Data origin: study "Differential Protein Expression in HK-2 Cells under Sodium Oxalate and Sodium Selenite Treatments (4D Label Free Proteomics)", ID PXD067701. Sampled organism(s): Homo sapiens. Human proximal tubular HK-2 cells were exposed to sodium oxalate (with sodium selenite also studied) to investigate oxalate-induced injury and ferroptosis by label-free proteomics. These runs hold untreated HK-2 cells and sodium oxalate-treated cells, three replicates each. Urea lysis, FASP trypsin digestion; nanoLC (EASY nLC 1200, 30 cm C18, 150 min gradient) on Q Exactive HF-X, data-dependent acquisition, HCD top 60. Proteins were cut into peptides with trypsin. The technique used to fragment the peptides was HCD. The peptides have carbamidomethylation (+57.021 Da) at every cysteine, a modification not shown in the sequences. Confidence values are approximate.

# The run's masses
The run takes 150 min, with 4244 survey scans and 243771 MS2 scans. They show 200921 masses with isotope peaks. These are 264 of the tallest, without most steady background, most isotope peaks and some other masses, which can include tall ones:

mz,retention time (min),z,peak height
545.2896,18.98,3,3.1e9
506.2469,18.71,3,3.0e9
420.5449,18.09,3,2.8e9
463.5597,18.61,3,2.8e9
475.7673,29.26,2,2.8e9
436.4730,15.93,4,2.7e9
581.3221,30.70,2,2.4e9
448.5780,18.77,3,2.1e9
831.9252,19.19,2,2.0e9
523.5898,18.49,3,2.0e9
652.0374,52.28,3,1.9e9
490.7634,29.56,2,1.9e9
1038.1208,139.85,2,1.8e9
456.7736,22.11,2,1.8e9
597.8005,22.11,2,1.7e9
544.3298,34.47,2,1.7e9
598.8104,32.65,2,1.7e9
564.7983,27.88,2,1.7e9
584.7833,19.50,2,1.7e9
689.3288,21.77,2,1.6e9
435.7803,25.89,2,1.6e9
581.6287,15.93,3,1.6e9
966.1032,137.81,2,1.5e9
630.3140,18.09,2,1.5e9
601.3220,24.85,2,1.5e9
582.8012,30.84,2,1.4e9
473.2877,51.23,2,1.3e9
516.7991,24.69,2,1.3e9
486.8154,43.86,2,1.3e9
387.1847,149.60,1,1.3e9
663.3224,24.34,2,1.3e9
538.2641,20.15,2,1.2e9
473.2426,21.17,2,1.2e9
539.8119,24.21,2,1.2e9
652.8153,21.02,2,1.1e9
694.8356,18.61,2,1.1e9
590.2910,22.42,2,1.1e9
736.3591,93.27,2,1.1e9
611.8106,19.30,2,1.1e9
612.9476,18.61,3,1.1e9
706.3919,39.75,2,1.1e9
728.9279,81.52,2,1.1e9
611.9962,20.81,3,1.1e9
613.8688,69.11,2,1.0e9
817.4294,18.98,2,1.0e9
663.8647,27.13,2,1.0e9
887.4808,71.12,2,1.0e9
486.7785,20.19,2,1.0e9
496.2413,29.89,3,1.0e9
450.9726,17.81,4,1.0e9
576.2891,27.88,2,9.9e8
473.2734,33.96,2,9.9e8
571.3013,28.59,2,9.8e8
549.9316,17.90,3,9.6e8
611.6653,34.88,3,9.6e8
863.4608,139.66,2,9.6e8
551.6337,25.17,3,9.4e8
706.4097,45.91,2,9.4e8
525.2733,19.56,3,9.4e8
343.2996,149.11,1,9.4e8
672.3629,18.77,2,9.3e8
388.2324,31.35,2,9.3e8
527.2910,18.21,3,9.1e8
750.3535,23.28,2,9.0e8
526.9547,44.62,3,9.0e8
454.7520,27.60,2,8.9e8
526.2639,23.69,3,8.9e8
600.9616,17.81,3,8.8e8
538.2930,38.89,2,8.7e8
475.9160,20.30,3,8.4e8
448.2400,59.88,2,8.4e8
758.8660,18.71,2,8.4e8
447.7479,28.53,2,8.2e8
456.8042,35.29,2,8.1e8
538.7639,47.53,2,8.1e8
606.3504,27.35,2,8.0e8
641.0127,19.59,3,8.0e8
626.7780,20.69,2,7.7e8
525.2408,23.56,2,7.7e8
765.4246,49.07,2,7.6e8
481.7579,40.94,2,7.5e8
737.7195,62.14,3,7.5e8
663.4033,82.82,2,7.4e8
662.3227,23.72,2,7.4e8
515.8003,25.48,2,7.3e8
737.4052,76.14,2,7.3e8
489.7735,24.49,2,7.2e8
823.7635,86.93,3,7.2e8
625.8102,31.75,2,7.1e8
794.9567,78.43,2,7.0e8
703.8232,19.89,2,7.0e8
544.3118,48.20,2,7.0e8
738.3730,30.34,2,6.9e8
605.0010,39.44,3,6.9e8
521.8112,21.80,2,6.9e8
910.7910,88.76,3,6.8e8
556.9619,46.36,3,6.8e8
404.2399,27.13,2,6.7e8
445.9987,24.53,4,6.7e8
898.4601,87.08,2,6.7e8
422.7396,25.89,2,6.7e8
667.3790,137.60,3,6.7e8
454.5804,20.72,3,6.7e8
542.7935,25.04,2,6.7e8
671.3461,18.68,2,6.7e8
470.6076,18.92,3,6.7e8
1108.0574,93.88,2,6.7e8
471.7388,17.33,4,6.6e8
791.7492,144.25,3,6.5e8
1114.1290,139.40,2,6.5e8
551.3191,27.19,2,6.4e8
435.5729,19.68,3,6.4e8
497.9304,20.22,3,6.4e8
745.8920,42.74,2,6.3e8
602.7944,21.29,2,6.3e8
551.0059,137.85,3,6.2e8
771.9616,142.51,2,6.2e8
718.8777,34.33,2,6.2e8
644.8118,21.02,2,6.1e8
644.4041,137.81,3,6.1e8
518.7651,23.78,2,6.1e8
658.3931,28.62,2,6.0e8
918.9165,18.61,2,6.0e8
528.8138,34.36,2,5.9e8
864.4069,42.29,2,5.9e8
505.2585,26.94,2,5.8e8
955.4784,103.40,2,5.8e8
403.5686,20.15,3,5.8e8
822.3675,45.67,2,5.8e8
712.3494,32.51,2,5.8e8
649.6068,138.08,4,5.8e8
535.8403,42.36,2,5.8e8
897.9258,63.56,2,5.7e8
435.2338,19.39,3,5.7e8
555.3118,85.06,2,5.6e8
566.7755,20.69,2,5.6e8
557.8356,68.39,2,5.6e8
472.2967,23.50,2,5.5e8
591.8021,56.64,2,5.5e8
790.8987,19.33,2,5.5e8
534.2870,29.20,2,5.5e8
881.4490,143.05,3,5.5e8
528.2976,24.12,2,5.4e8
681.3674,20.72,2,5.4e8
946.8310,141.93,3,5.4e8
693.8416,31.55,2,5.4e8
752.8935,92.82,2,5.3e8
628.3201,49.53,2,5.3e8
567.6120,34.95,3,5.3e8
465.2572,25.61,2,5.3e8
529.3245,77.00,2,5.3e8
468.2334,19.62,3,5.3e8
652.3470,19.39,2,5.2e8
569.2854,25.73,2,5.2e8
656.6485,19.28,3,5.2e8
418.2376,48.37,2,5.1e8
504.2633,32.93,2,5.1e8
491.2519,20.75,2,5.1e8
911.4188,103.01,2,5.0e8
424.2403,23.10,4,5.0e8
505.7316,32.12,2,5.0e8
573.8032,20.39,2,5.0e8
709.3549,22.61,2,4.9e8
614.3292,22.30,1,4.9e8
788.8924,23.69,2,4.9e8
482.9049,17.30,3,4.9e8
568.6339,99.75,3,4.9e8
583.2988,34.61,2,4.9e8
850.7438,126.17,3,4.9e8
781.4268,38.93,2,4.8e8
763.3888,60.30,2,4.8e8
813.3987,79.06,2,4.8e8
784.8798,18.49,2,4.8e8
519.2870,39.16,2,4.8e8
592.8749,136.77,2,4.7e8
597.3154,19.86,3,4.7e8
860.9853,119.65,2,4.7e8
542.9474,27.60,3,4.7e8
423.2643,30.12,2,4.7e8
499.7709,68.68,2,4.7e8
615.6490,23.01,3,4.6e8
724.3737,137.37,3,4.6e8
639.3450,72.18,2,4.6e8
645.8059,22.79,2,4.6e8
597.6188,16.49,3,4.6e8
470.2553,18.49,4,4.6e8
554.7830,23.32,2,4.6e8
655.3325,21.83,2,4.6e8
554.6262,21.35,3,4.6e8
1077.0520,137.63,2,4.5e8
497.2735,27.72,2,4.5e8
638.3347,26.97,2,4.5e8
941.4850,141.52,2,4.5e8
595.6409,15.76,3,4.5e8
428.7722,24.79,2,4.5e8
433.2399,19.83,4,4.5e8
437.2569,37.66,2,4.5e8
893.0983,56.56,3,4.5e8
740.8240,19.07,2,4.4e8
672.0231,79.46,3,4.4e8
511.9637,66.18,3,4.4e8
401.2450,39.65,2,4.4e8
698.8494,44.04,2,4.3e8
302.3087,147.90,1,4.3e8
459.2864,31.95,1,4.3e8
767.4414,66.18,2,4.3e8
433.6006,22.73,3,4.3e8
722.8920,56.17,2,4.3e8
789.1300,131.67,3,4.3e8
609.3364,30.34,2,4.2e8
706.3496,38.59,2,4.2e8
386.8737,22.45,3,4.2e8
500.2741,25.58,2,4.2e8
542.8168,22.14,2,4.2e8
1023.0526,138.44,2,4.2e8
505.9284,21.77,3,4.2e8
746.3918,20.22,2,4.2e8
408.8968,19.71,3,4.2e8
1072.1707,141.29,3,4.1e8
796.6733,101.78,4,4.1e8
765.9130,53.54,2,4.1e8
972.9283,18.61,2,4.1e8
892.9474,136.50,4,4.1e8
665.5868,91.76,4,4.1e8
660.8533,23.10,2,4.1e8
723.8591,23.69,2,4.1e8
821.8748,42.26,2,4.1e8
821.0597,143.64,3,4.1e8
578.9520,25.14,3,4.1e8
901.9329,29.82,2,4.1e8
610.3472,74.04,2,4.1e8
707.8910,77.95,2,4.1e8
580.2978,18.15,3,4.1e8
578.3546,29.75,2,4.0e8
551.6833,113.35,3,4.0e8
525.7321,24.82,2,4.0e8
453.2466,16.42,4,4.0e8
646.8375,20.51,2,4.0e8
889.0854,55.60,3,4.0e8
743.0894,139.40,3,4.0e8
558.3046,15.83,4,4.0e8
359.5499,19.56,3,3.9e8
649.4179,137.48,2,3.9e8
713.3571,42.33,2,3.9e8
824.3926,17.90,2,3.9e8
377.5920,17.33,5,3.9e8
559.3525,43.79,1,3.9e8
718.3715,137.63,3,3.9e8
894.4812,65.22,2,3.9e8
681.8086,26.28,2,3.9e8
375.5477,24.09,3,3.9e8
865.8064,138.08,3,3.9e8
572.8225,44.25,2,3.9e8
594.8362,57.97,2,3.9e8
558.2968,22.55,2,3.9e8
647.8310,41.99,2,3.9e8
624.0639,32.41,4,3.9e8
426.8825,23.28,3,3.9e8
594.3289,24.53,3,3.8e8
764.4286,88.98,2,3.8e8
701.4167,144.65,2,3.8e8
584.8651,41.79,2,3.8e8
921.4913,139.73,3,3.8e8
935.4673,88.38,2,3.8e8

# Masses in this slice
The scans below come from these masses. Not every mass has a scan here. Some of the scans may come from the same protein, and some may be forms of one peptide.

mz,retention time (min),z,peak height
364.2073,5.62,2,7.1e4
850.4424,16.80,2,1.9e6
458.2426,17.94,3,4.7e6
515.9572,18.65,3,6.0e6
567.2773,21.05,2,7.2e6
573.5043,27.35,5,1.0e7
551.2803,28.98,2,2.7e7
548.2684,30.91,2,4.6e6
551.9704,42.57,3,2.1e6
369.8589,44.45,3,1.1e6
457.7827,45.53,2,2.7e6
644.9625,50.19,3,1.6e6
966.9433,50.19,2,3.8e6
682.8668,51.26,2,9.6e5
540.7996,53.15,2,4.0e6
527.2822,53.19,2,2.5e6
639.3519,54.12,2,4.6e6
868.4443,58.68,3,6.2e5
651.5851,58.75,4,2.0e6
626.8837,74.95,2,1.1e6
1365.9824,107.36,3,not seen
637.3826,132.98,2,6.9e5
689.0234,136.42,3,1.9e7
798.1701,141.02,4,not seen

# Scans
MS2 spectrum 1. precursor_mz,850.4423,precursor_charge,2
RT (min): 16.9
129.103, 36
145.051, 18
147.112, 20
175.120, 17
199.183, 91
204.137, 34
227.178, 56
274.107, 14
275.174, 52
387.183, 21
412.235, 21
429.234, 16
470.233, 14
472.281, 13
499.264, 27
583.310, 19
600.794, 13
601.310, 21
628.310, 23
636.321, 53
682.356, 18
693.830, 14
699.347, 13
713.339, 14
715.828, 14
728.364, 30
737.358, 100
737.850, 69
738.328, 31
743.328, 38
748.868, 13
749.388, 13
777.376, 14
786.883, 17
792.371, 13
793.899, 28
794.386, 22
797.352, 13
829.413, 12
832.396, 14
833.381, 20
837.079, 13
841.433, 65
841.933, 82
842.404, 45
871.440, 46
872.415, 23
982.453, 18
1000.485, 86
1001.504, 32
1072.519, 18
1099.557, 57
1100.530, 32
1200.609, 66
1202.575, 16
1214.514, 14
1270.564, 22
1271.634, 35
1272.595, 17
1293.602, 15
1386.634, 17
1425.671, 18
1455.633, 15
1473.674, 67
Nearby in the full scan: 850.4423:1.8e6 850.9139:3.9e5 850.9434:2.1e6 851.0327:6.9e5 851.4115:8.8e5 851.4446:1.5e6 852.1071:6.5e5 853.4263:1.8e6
Peptide call: LLSDATVEKDESHAGK (almost certain)
From: Protein FAM50A (FAM50A, Q14320)
Fragment annotation:
* 129.103 = y1-H2O
* 147.112 = y1
* 199.183 = a2
* 204.137 = y2
* 227.178 = b2
* 274.107 = internal-SDA
* 275.174 = y3
* 412.235 = y4
* 429.234 = b4
* 499.264 = y5
* 583.310 = b6-H2O
* 600.794 = y11++
* 601.310 = b6
* 628.310 = y6
* 636.321 = y12++
* 693.830 = y13++
* 713.339 = b13++
* 737.358 = y14++
* 743.328 = y7
* 748.868 = b14++
* 777.376 = b15++
* 793.899 = y15++
* 841.433 = precursor-H2O++
* 841.933 = precursor-NH3++
* 871.440 = y8
* 982.453 = y9-H2O
* 1000.485 = y9
* 1099.557 = y10
* 1200.609 = y11
* 1271.634 = y12
* 1386.634 = y13
* 1425.671 = b13
* 1473.674 = y14

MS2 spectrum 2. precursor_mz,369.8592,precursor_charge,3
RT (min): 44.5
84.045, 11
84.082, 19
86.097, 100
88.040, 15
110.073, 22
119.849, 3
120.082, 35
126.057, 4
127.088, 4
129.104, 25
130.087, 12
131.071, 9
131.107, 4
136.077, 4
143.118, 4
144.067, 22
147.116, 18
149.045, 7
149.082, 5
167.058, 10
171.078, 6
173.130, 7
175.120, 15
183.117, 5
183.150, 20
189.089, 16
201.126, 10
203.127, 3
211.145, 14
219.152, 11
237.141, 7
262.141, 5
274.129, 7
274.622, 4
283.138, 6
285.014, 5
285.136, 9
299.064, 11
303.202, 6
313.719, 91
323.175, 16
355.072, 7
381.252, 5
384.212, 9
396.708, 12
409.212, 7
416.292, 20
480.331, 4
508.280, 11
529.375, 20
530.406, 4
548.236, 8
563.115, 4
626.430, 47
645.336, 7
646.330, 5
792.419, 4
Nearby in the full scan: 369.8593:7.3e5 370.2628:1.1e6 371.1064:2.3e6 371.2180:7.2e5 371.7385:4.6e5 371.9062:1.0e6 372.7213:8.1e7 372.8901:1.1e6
Peptide call: DTVFHVFDK (highly likely)
From: Exosome complex exonuclease RRP44 (DIS3, Q9Y2L1)
Fragment annotation:
* 84.082 = immonium K-NH3
* 88.040 = a1
* 110.073 = immonium H
* 120.082 = immonium F
* 129.104 = y1-H2O
* 130.087 = y1-NH3
* 147.116 = y1
* 189.089 = a2
* 262.141 = y2
* 323.175 = y5++
* 396.708 = y6++
* 409.212 = y3
* 508.280 = y4
* 645.336 = y5
* 792.419 = y6

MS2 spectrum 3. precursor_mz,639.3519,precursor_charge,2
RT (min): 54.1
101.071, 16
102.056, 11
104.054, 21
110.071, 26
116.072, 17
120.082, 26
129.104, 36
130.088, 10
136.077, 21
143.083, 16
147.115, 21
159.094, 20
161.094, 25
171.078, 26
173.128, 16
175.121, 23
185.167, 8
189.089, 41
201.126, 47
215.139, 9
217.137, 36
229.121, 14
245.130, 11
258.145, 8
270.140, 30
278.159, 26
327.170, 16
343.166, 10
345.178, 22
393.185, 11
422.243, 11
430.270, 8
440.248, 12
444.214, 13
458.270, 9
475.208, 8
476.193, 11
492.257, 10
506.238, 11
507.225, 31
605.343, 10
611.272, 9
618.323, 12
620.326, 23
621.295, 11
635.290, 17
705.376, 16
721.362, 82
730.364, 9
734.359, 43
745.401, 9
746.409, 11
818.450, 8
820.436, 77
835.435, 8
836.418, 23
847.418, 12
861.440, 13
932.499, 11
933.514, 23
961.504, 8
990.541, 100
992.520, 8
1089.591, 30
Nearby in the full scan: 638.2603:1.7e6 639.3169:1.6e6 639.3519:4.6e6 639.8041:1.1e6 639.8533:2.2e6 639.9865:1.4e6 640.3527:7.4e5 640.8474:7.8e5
Peptide call: STVGLVTLNDMK (almost certain)
From: Protein FAM50A (FAM50A, Q14320) (or a close relative)
Fragment annotation:
* 104.054 = immonium M
* 129.104 = y1-H2O
* 130.088 = y1-NH3
* 147.115 = y1
* 161.094 = a2
* 171.078 = b2-H2O
* 189.089 = b2
* 201.126 = internal-TV
* 215.139 = internal-TL
* 270.140 = b3-H2O
* 278.159 = y2
* 327.170 = b4-H2O
* 343.166 = internal-LND
* 345.178 = b4
* 393.185 = y3
* 430.270 = a5
* 440.248 = b5-H2O
* 444.214 = internal-TLND
* 458.270 = b5
* 507.225 = y4
* 620.326 = y5
* 721.362 = y6
* 820.436 = y7
* 933.514 = y8
* 990.541 = y9
* 1089.591 = y10

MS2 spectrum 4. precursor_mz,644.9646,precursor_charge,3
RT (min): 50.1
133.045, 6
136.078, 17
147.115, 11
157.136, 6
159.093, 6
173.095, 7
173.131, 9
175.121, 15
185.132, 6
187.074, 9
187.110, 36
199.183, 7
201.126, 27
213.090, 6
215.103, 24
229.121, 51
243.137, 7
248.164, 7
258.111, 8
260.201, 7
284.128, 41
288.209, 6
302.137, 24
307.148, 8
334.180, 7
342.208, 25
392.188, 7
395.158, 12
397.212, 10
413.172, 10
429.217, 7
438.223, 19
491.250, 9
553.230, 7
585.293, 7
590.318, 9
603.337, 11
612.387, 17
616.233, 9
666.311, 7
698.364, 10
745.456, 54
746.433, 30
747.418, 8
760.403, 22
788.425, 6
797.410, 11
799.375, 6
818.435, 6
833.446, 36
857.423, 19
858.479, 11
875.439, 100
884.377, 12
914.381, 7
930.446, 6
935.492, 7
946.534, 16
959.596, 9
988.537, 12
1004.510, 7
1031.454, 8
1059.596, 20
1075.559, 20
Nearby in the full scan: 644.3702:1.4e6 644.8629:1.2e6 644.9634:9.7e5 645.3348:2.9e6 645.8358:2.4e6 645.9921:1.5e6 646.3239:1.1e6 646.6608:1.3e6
Peptide call: VLESTMVCVDNSEYMR (highly likely)
From: 26S proteasome non-ATPase regulatory subunit 4 (PSMD4, P55036)
Fragment annotation:
* 133.045 = immonium C(cam)
* 136.078 = immonium Y
* 175.121 = y1
* 342.208 = b3
* 760.403 = b7
* 914.381 = y7

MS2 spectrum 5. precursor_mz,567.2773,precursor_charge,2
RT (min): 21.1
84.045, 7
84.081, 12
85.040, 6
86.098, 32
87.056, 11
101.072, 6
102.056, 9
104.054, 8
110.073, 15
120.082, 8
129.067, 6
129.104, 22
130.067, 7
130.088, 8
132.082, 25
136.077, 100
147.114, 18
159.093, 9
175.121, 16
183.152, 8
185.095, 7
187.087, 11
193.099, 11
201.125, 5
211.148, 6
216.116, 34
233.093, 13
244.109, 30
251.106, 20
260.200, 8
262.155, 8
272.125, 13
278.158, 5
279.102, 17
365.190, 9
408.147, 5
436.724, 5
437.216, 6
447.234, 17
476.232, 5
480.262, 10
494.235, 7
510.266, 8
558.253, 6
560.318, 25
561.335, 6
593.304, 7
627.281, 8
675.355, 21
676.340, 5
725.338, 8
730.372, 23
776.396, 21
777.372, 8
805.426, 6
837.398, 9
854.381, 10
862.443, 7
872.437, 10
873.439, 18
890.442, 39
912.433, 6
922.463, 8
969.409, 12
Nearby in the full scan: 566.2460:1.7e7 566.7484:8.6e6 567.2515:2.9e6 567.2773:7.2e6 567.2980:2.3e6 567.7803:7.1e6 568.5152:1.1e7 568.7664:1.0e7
Peptide call: GWNTDISNAR (almost certain)
From: Adenylosuccinate synthetase isozyme 2 (ADSS2, P30520)
Fragment annotation:
* 86.098 = immonium L/I
* 87.056 = immonium N
* 159.093 = immonium W
* 175.121 = y1
* 216.116 = a2
* 244.109 = b2
* 436.724 = y8-H2O++
* 437.216 = y8-NH3++
* 447.234 = y4
* 560.318 = y5
* 675.355 = y6
* 776.396 = y7
* 872.437 = y8-H2O
* 890.442 = y8

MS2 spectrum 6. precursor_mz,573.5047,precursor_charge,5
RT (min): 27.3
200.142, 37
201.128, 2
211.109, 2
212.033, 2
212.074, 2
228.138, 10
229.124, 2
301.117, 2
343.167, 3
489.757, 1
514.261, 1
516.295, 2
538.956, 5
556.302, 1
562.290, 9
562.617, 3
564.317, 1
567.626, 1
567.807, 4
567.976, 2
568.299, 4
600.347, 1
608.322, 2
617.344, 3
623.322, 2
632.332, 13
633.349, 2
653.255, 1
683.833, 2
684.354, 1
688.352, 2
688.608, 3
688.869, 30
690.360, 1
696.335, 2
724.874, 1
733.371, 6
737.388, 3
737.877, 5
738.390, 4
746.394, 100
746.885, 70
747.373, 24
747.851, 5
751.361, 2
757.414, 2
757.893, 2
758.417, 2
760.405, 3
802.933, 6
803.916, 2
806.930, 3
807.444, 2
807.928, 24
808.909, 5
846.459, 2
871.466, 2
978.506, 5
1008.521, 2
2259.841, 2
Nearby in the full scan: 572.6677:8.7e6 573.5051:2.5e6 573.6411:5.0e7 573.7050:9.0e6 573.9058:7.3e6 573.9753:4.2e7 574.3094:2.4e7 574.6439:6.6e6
Peptide call: YRIEIKPMHPNNSHHTMASLDELK via the M+2 peak (about even)
From: F-BAR domain only protein 2 (FCHO2, Q0JRZ9), if the peptide is right
Fragment annotation:
* 516.295 = b8++
* 562.290 = b4
* 617.344 = y5
* 633.349 = b10++
* 690.360 = b11++
* 696.335 = b17+++
* 738.390 = b12-H2O++
* 747.373 = b12++
* 757.414 = y7-H2O
* 758.417 = y7-H2O 13C
* 978.506 = b16++

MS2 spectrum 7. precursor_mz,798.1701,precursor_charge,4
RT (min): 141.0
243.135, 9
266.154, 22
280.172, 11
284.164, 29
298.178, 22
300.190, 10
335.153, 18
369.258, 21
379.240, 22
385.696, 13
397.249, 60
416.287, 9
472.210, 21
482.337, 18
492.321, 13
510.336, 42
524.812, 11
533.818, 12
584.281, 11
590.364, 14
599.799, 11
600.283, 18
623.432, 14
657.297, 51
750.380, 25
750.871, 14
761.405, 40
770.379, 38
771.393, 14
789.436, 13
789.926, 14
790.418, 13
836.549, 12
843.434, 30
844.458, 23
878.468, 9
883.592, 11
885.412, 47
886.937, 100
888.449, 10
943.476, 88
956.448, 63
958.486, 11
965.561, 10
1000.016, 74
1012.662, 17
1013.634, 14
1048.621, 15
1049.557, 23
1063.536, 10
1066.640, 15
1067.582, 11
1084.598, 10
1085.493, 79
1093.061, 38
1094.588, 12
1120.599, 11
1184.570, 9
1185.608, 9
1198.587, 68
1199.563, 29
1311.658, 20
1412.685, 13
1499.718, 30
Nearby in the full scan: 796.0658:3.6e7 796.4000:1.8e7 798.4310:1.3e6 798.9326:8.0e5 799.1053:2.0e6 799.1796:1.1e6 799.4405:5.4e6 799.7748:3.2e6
Peptide call: LLKTCWSCRVLSGLGLM(+15.99)GAGGYVYWVAR (about even)
From: Distal membrane-arm assembly complex protein 1 (DMAC1, Q96GE9), if the peptide is right
Fragment annotation:
* 266.154 = y4++
* 300.190 = internal-VLS
* 369.258 = internal-RVL
* 599.799 = y11++
* 886.937 = y17++
* 943.476 = y18++
* 1198.587 = y11
* 1499.718 = b27-NH3++

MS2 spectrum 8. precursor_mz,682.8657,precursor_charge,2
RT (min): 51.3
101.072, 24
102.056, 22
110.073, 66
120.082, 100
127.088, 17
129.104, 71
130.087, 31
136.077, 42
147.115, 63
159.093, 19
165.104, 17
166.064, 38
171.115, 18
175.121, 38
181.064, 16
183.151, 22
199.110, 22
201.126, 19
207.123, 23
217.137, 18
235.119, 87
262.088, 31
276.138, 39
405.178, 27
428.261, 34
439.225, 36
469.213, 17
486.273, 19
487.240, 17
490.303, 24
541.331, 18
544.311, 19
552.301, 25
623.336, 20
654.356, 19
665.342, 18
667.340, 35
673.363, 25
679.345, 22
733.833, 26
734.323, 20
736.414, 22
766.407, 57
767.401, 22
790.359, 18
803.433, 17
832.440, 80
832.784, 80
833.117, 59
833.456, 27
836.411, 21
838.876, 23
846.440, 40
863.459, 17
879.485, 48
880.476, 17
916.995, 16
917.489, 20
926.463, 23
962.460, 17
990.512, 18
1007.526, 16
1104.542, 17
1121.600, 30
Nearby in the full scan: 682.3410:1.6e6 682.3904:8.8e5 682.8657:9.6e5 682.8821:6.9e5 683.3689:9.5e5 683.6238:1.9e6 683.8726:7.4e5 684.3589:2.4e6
Peptide call: SGVNQLVDIYEK (almost certain)
From: Voltage-dependent calcium channel subunit alpha-2/delta-1 (CACNA2D1, P54289)
Fragment annotation:
* 101.072 = immonium Q
* 102.056 = immonium E
* 129.104 = y1-H2O
* 130.087 = y1-NH3
* 136.077 = immonium Y
* 147.115 = y1
* 439.225 = y3
* 469.213 = b5-NH3
* 552.301 = y4
* 667.340 = y5
* 766.407 = y6
* 879.485 = y7
* 990.512 = y8-NH3
* 1121.600 = y9

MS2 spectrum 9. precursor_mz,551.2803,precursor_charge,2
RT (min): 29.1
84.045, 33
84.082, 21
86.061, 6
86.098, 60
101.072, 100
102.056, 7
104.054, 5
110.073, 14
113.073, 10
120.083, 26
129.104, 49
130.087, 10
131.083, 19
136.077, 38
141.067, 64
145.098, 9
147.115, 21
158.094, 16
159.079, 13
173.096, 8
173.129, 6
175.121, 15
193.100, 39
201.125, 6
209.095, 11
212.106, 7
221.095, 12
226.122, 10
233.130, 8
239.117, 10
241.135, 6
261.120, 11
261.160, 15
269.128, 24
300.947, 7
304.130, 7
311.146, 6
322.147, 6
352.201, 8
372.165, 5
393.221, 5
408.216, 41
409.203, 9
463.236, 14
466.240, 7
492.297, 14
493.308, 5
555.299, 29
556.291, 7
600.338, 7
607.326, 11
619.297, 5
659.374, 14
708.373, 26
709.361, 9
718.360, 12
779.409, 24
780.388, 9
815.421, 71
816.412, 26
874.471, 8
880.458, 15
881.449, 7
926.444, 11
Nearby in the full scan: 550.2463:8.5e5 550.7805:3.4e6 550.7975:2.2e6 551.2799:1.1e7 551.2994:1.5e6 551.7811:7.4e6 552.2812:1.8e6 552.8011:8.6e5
Peptide call: GTQPYFFNK (almost certain)
From: Metaxin-2 (MTX2, O75431)
Fragment annotation:
* 84.045 = immonium Q-NH3
* 84.082 = immonium K-NH3
* 101.072 = immonium Q
* 120.083 = immonium F
* 129.104 = y1-H2O
* 130.087 = y1-NH3
* 131.083 = a2
* 136.077 = immonium Y
* 141.067 = b2-H2O
* 147.115 = y1
* 159.079 = b2
* 261.160 = y2
* 269.128 = b3-H2O
* 408.216 = y6++
* 555.299 = y4
* 718.360 = y5
* 815.421 = y6
* 926.444 = y7-NH3

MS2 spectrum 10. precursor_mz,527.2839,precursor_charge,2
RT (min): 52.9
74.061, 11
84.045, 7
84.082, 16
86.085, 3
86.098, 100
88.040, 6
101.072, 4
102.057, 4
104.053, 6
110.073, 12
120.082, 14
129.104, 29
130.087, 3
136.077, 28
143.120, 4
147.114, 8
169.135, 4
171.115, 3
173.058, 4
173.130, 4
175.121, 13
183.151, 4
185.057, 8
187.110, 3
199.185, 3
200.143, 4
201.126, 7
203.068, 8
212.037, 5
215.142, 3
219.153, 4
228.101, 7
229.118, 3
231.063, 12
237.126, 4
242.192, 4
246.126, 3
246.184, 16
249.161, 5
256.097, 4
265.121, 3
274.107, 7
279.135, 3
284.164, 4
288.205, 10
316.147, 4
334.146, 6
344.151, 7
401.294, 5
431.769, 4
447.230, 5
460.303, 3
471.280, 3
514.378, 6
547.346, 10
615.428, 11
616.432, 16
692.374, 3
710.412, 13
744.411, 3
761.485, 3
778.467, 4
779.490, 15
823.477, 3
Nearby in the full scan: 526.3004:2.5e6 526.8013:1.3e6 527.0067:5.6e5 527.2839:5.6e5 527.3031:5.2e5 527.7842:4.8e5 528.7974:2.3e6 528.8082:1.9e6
Peptide call: DDLYSTIKV (about even)
From: Long-chain-fatty-acid--CoA ligase 1 (ACSL1, P33121), if the peptide is right
Fragment annotation:
* 74.061 = immonium T
* 84.082 = immonium K-NH3
* 86.098 = immonium L/I
* 88.040 = a1
* 136.077 = immonium Y
* 203.068 = a2
* 231.063 = b2
* 246.184 = y2
* 316.147 = a3
* 344.151 = b3
* 547.346 = y5
* 710.412 = y6
* 823.477 = y7

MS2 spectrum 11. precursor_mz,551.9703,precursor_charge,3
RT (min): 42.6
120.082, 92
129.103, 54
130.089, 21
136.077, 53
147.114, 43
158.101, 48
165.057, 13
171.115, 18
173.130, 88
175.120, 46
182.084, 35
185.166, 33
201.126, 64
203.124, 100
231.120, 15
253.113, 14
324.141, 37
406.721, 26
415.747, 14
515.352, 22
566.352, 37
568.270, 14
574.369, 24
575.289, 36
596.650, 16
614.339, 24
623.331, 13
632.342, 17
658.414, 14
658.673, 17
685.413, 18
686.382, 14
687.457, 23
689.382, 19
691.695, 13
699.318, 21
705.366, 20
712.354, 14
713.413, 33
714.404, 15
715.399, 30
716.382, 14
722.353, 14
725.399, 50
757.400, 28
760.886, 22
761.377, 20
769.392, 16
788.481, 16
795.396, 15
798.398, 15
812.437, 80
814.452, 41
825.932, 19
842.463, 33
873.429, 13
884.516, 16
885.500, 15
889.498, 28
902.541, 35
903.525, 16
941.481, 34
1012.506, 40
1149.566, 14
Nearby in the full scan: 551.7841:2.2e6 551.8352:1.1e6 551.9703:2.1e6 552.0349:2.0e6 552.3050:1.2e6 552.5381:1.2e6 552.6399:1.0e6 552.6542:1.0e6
Peptide call: IRPGAAFEPTYIYR (more likely than not)
From: Ubiquitin carboxyl-terminal hydrolase 10 (USP10, Q14694), if the peptide is right
Fragment annotation:
* 120.082 = immonium F
* 136.077 = immonium Y
* 175.120 = y1
* 406.721 = y6++
* 566.352 = b6
* 614.339 = y4
* 713.413 = b7
* 795.396 = y6-NH3
* 812.437 = y6
* 842.463 = b8
* 941.481 = y7

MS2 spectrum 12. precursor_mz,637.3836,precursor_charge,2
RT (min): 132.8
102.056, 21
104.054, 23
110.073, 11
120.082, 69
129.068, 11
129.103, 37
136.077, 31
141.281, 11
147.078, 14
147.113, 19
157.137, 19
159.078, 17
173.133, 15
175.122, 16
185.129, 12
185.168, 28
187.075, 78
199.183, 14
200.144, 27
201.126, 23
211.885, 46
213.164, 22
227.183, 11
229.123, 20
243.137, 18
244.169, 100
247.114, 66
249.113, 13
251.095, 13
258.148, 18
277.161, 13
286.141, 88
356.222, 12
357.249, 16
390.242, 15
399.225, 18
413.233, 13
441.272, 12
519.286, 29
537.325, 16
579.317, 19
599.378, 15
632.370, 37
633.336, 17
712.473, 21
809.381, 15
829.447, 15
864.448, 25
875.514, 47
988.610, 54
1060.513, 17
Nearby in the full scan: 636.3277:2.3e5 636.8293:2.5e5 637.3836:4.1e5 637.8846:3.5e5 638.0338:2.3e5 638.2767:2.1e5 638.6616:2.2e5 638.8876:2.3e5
Peptide call: DAVLYLLEIPK (almost certain)
From: Tight junction protein 2 (TJP2, Q9UDY2)
Fragment annotation:
* 102.056 = immonium E
* 129.103 = y1-H2O
* 136.077 = immonium Y
* 147.113 = y1
* 159.078 = a2
* 187.075 = b2
* 244.169 = y2
* 258.148 = a3
* 286.141 = b3
* 356.222 = internal-LLE
* 357.249 = y3
* 390.242 = internal-LYL
* 399.225 = b4
* 519.286 = internal-YLLE
* 599.378 = y5
* 712.473 = y6
* 875.514 = y7
* 988.610 = y8

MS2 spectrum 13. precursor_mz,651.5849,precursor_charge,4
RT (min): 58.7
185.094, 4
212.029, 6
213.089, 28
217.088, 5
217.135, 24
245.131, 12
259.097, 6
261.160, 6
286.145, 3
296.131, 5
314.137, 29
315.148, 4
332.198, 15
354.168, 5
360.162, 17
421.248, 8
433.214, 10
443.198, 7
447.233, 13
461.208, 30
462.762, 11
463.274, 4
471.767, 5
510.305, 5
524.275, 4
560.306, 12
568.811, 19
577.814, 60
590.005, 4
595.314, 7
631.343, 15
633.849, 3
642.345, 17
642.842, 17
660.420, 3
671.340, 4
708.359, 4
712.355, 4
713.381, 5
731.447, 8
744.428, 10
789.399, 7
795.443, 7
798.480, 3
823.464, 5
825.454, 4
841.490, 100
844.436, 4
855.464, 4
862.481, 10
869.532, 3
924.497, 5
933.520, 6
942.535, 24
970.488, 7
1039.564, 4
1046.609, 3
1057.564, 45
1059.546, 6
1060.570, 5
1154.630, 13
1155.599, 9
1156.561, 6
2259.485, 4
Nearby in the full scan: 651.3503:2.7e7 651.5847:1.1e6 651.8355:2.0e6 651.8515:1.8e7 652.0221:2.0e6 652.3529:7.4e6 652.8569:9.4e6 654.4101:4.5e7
Peptide call: ERPGLIEFEECDTASAVEGIKPR (about even)
From: F-BAR domain only protein 2 (FCHO2, Q0JRZ9), if the peptide is right
Fragment annotation:
* 286.145 = b2
* 795.443 = b7
* 798.480 = y7
* 869.532 = y8
* 924.497 = b8-H2O

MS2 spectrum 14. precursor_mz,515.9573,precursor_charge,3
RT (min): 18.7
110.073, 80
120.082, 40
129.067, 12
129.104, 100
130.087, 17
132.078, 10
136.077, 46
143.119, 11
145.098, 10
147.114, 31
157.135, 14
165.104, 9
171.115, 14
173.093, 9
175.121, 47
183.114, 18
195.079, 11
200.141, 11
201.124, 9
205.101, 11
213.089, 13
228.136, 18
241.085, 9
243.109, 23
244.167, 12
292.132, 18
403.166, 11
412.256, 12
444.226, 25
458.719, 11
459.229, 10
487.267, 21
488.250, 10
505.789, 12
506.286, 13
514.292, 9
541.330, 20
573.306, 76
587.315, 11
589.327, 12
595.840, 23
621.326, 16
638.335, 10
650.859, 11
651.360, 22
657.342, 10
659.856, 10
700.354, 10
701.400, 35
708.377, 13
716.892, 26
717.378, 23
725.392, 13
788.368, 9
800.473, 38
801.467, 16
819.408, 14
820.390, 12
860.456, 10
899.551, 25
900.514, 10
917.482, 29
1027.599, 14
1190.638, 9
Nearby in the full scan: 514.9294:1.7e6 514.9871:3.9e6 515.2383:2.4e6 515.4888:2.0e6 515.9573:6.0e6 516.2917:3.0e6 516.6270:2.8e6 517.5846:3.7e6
Peptide call: INQYQVVKPTAER (almost certain)
From: Ubiquitin carboxyl-terminal hydrolase 10 (USP10, Q14694)
Fragment annotation:
* 136.077 = immonium Y
* 175.121 = y1
* 200.141 = a2
* 228.136 = b2
* 459.229 = y4-NH3
* 505.789 = y9-NH3++
* 506.286 = y9-NH3++ 13C
* 514.292 = y9++
* 573.306 = y5
* 587.315 = y10-NH3++
* 595.840 = y10++
* 650.859 = y11-H2O++
* 651.360 = y11-NH3++
* 659.856 = y11++
* 701.400 = y6
* 708.377 = y12-NH3++
* 716.892 = y12++
* 800.473 = y7
* 899.551 = y8
* 1027.599 = y9
* 1190.638 = y10

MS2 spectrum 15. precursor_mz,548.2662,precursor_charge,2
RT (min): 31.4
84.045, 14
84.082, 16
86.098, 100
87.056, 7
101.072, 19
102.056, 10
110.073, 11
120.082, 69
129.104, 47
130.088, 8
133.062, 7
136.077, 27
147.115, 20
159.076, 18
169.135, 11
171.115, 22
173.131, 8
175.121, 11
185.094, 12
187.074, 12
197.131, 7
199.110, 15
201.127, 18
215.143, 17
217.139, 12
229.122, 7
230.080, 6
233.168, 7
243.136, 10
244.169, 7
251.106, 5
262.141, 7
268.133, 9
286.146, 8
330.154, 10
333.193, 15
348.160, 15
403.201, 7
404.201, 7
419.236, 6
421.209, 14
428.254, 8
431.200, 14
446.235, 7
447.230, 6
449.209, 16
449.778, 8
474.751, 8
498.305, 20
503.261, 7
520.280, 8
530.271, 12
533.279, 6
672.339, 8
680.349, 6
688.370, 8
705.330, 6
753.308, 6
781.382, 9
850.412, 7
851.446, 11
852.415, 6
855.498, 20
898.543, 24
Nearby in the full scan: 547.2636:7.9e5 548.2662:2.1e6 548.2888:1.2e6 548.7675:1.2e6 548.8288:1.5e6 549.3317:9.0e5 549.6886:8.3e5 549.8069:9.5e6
Peptide call: DAQTFAEWK (highly likely)
From: Alpha-N-acetylgalactosaminidase (NAGA, P17050)
Fragment annotation:
* 84.045 = immonium E-H2O
* 84.082 = immonium K-NH3
* 101.072 = immonium Q
* 102.056 = immonium E
* 120.082 = immonium F
* 129.104 = y1-H2O
* 130.088 = y1-NH3
* 147.115 = y1
* 159.076 = a2
* 187.074 = b2
* 333.193 = y2
* 533.279 = y4
* 680.349 = y5

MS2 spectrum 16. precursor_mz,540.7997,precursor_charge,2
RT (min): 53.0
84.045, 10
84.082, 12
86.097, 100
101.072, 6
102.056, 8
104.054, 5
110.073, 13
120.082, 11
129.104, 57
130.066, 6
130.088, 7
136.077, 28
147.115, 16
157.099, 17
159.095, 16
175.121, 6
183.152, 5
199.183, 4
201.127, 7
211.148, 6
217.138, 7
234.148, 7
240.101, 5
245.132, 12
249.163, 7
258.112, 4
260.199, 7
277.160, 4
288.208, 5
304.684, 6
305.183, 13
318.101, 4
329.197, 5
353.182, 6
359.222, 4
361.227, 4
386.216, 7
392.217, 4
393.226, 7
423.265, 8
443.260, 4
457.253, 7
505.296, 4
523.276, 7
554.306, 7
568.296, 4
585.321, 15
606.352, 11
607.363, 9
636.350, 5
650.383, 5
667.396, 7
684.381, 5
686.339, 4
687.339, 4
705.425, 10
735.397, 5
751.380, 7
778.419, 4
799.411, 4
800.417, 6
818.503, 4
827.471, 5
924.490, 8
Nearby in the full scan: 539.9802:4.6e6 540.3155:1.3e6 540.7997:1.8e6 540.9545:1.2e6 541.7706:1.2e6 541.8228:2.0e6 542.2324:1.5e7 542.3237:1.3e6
Peptide call: GVEQLMYIK (almost certain)
From: Protein FAM50A (FAM50A, Q14320)
Fragment annotation:
* 84.045 = immonium E-H2O
* 84.082 = immonium K-NH3
* 86.097 = immonium L/I
* 101.072 = immonium Q
* 102.056 = immonium E
* 104.054 = immonium M
* 129.104 = a2
* 130.088 = y1-NH3
* 136.077 = immonium Y
* 147.115 = y1
* 157.099 = b2
* 240.101 = internal-EQ-H2O
* 249.163 = internal-YI-CO
* 258.112 = internal-EQ
* 260.199 = y2
* 277.160 = internal-YI
* 423.265 = y3
* 554.306 = y4
* 667.396 = y5
* 778.419 = y6-NH3
* 924.490 = y7

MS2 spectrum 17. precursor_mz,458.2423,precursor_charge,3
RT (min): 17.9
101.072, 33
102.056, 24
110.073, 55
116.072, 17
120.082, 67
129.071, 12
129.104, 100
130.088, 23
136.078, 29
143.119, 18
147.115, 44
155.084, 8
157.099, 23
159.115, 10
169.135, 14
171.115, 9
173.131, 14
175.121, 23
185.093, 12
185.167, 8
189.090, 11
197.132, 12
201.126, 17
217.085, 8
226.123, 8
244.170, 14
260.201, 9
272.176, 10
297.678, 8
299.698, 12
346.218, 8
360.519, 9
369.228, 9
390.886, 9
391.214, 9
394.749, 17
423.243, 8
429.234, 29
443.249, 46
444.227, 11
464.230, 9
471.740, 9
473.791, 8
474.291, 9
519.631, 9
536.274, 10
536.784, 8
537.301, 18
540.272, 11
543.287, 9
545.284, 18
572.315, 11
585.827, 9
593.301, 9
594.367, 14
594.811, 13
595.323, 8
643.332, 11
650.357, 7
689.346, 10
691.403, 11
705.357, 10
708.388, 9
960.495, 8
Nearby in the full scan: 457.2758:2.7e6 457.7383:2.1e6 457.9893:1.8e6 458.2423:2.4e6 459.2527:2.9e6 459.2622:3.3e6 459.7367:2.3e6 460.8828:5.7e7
Peptide call: SPVEDNEKDLVK (almost certain)
From: 26S proteasome non-ATPase regulatory subunit 4 (PSMD4, P55036)
Fragment annotation:
* 102.056 = immonium E
* 129.104 = y1-H2O
* 130.088 = y1-NH3
* 147.115 = y1
* 157.099 = a2
* 185.093 = b2
* 423.243 = y7++
* 471.740 = y8-H2O++
* 474.291 = y4
* 536.274 = y9-H2O++
* 545.284 = y9++
* 594.811 = y10++
* 643.332 = y11++
* 960.495 = y8

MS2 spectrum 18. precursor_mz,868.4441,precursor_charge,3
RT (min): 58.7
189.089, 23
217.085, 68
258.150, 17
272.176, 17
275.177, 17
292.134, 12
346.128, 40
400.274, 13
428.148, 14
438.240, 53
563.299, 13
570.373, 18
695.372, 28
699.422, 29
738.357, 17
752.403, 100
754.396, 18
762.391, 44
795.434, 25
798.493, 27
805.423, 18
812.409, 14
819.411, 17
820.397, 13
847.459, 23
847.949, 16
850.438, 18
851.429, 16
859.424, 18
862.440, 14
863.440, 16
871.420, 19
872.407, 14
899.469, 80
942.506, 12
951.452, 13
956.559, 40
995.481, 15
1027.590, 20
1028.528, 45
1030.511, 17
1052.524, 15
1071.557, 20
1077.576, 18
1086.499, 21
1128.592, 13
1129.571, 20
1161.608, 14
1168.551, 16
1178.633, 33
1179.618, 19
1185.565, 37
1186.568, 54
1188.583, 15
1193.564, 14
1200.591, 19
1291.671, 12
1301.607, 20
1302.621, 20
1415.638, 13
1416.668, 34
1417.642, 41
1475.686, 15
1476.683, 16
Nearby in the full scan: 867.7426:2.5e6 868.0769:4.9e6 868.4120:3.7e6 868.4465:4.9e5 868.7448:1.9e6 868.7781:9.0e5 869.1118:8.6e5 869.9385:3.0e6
Peptide call: ERPGLIEFEECDTASAVEGIKPR (almost certain)
From: F-BAR domain only protein 2 (FCHO2, Q0JRZ9)
Fragment annotation:
* 272.176 = y2
* 400.274 = y3
* 570.373 = y5
* 699.422 = y6
* 795.434 = b7
* 798.493 = y7
* 862.440 = precursor-H2O+++
* 942.506 = b8
* 956.559 = y9
* 1027.590 = y10
* 1071.557 = b9
* 1200.591 = b10
* 1475.686 = b12
* 1476.683 = b12 13C

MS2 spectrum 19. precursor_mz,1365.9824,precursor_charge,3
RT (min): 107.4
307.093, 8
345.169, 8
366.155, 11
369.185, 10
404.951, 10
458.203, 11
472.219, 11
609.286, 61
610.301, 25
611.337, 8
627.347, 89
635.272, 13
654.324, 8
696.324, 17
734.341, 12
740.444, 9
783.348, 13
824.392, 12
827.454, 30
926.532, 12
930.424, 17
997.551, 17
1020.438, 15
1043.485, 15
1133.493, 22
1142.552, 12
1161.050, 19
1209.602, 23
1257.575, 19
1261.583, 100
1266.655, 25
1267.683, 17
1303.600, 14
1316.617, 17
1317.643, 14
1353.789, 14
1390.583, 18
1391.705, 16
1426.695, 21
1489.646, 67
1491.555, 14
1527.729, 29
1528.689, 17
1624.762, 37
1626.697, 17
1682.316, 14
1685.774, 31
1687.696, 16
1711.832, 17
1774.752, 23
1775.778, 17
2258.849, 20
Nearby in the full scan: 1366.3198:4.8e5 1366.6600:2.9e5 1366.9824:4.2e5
Peptide call: GDADLYVSASSLHPSFDDYELQSATCGPDAVSIPAHFR (highly likely)
From: UPF0669 protein C6orf120 (C6orf120, Q7Z4R8)
Fragment annotation:
* 610.301 = y5-NH3
* 627.347 = y5
* 635.272 = b6
* 734.341 = b7
* 824.392 = b16++
* 827.454 = y7
* 926.532 = y8
* 930.424 = b18-H2O++
* 997.551 = y9
* 1266.655 = y12
* 1316.617 = b13
* 1426.695 = y13
* 1527.729 = y14
* 1626.697 = b31-NH3++
* 1685.774 = y16

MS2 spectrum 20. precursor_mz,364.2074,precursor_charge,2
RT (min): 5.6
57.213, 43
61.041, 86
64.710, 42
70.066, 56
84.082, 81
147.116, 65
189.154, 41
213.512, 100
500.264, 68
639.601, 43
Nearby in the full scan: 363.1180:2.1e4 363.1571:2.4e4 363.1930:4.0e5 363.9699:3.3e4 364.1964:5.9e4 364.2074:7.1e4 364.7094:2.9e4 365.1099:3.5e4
Peptide call: ARPGGNR (about even)
From: Adenylosuccinate synthetase isozyme 2 (ADSS2, P30520), if the peptide is right
Fragment annotation:
* 70.066 = immonium P
* 500.264 = y5

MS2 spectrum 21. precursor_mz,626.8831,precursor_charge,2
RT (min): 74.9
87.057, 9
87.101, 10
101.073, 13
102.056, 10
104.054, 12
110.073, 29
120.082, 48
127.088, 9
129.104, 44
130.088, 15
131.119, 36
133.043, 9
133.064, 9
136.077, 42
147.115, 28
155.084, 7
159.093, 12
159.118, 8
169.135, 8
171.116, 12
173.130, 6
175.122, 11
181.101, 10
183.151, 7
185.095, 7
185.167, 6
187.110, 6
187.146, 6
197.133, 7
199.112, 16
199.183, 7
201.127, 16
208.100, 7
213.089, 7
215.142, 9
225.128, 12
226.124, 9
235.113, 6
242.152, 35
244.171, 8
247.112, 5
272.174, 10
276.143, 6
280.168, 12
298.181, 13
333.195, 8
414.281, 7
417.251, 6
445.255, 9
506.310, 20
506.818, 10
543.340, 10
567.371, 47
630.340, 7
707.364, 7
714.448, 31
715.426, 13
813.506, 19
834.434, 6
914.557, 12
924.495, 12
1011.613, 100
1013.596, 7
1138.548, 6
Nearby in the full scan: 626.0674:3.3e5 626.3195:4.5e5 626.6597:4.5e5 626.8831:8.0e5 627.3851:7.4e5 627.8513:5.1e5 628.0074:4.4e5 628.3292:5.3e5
Peptide call: LQPTVFPVVPR (almost certain)
From: Long-chain-fatty-acid--CoA ligase 1 (ACSL1, P33121)
Fragment annotation:
* 101.073 = immonium Q
* 120.082 = immonium F
* 175.122 = y1
* 225.128 = b2-NH3
* 242.152 = b2
* 272.174 = y2
* 280.168 = internal-PTV-H2O
* 298.181 = internal-PTV
* 506.310 = y9++
* 567.371 = y5
* 714.448 = y6
* 813.506 = y7
* 914.557 = y8
* 1011.613 = y9

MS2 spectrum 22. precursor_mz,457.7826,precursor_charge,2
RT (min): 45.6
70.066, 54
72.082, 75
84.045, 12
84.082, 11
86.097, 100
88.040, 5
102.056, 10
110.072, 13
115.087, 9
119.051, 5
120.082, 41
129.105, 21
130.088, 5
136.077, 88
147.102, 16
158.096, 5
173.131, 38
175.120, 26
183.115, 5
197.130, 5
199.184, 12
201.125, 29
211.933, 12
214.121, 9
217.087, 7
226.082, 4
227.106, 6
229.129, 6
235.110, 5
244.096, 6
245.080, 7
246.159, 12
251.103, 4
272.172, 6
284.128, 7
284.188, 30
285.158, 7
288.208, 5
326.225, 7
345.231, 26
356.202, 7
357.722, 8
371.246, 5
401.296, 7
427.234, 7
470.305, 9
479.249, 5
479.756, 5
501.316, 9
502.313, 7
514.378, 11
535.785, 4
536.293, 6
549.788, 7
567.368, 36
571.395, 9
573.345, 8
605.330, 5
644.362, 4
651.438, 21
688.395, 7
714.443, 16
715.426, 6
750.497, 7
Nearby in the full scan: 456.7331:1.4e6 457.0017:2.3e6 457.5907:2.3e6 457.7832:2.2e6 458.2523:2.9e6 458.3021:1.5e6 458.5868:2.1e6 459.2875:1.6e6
Relative to scan 21, this peptide measures about 338.20 Da lighter. Shared peaks include scan 21's y1, y2, y5 and y6.
Peptide call: TVFPVVPR (almost certain)
From: Long-chain-fatty-acid--CoA ligase 1 (ACSL1, P33121)
Fragment annotation:
* 70.066 = immonium P
* 72.082 = immonium V
* 120.082 = immonium F
* 158.096 = y1-NH3
* 173.131 = a2
* 175.120 = y1
* 183.115 = b2-H2O
* 197.130 = internal-PV
* 201.125 = b2
* 272.172 = y2
* 284.188 = y5++
* 357.722 = y6++
* 371.246 = y3
* 427.234 = b4-H2O
* 470.305 = y4
* 567.368 = y5
* 714.443 = y6

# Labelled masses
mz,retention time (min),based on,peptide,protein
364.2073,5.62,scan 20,ARPGGNR (uncertain),"ADSS2, if the peptide is right"
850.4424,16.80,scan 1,LLSDATVEKDESHAGK,FAM50A
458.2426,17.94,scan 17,SPVEDNEKDLVK,PSMD4
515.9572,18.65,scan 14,INQYQVVKPTAER,USP10
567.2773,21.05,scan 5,GWNTDISNAR,ADSS2
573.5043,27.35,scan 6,YRIEIKPMHPNNSHHTMASLDELK via the M+2 peak (only a guess),"FCHO2, if the peptide is right"
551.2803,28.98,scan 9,GTQPYFFNK,MTX2
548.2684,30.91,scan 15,DAQTFAEWK,NAGA
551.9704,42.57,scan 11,IRPGAAFEPTYIYR (uncertain),"USP10, if the peptide is right"
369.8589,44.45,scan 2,DTVFHVFDK,DIS3
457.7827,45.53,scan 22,TVFPVVPR,ACSL1
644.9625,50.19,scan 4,VLESTMVCVDNSEYMR,PSMD4
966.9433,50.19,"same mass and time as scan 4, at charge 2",VLESTMVCVDNSEYMR,PSMD4
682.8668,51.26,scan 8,SGVNQLVDIYEK,CACNA2D1
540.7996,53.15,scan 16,GVEQLMYIK,FAM50A
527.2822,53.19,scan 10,DDLYSTIKV (only a guess),"ACSL1, if the peptide is right"
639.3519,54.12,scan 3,STVGLVTLNDMK,FAM50A (or a close relative)
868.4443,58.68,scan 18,ERPGLIEFEECDTASAVEGIKPR,FCHO2
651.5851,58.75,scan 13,ERPGLIEFEECDTASAVEGIKPR (uncertain),"FCHO2, if the peptide is right"
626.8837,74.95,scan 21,LQPTVFPVVPR,ACSL1
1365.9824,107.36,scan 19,GDADLYVSASSLHPSFDDYELQSATCGPDAVSIPAHFR,C6orf120
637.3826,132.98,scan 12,DAVLYLLEIPK,TJP2
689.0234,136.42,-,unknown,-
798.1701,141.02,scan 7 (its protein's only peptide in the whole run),LLKTCWSCRVLSGLGLM(+15.99)GAGGYVYWVAR (uncertain),"DMAC1, if the peptide is right (rests on one peptide)"

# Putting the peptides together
- Scans 1, 3 and 16: 3 peptides of Protein FAM50A (FAM50A, Q14320). These scans cover residues 63-74, 245-253 and 290-305 of its 339 residues. 1 of the peptides could also come from a close relative.
- Scans 4 and 17: 2 peptides of 26S proteasome non-ATPase regulatory subunit 4 (PSMD4, P55036). These scans cover residues 2-17 and 115-126 of its 377 residues.
- Scans 21 and 22: 2 peptides of Long-chain-fatty-acid--CoA ligase 1 (ACSL1, P33121). These scans cover residues 358-368 of its 698 residues. Scan 10 may belong here too.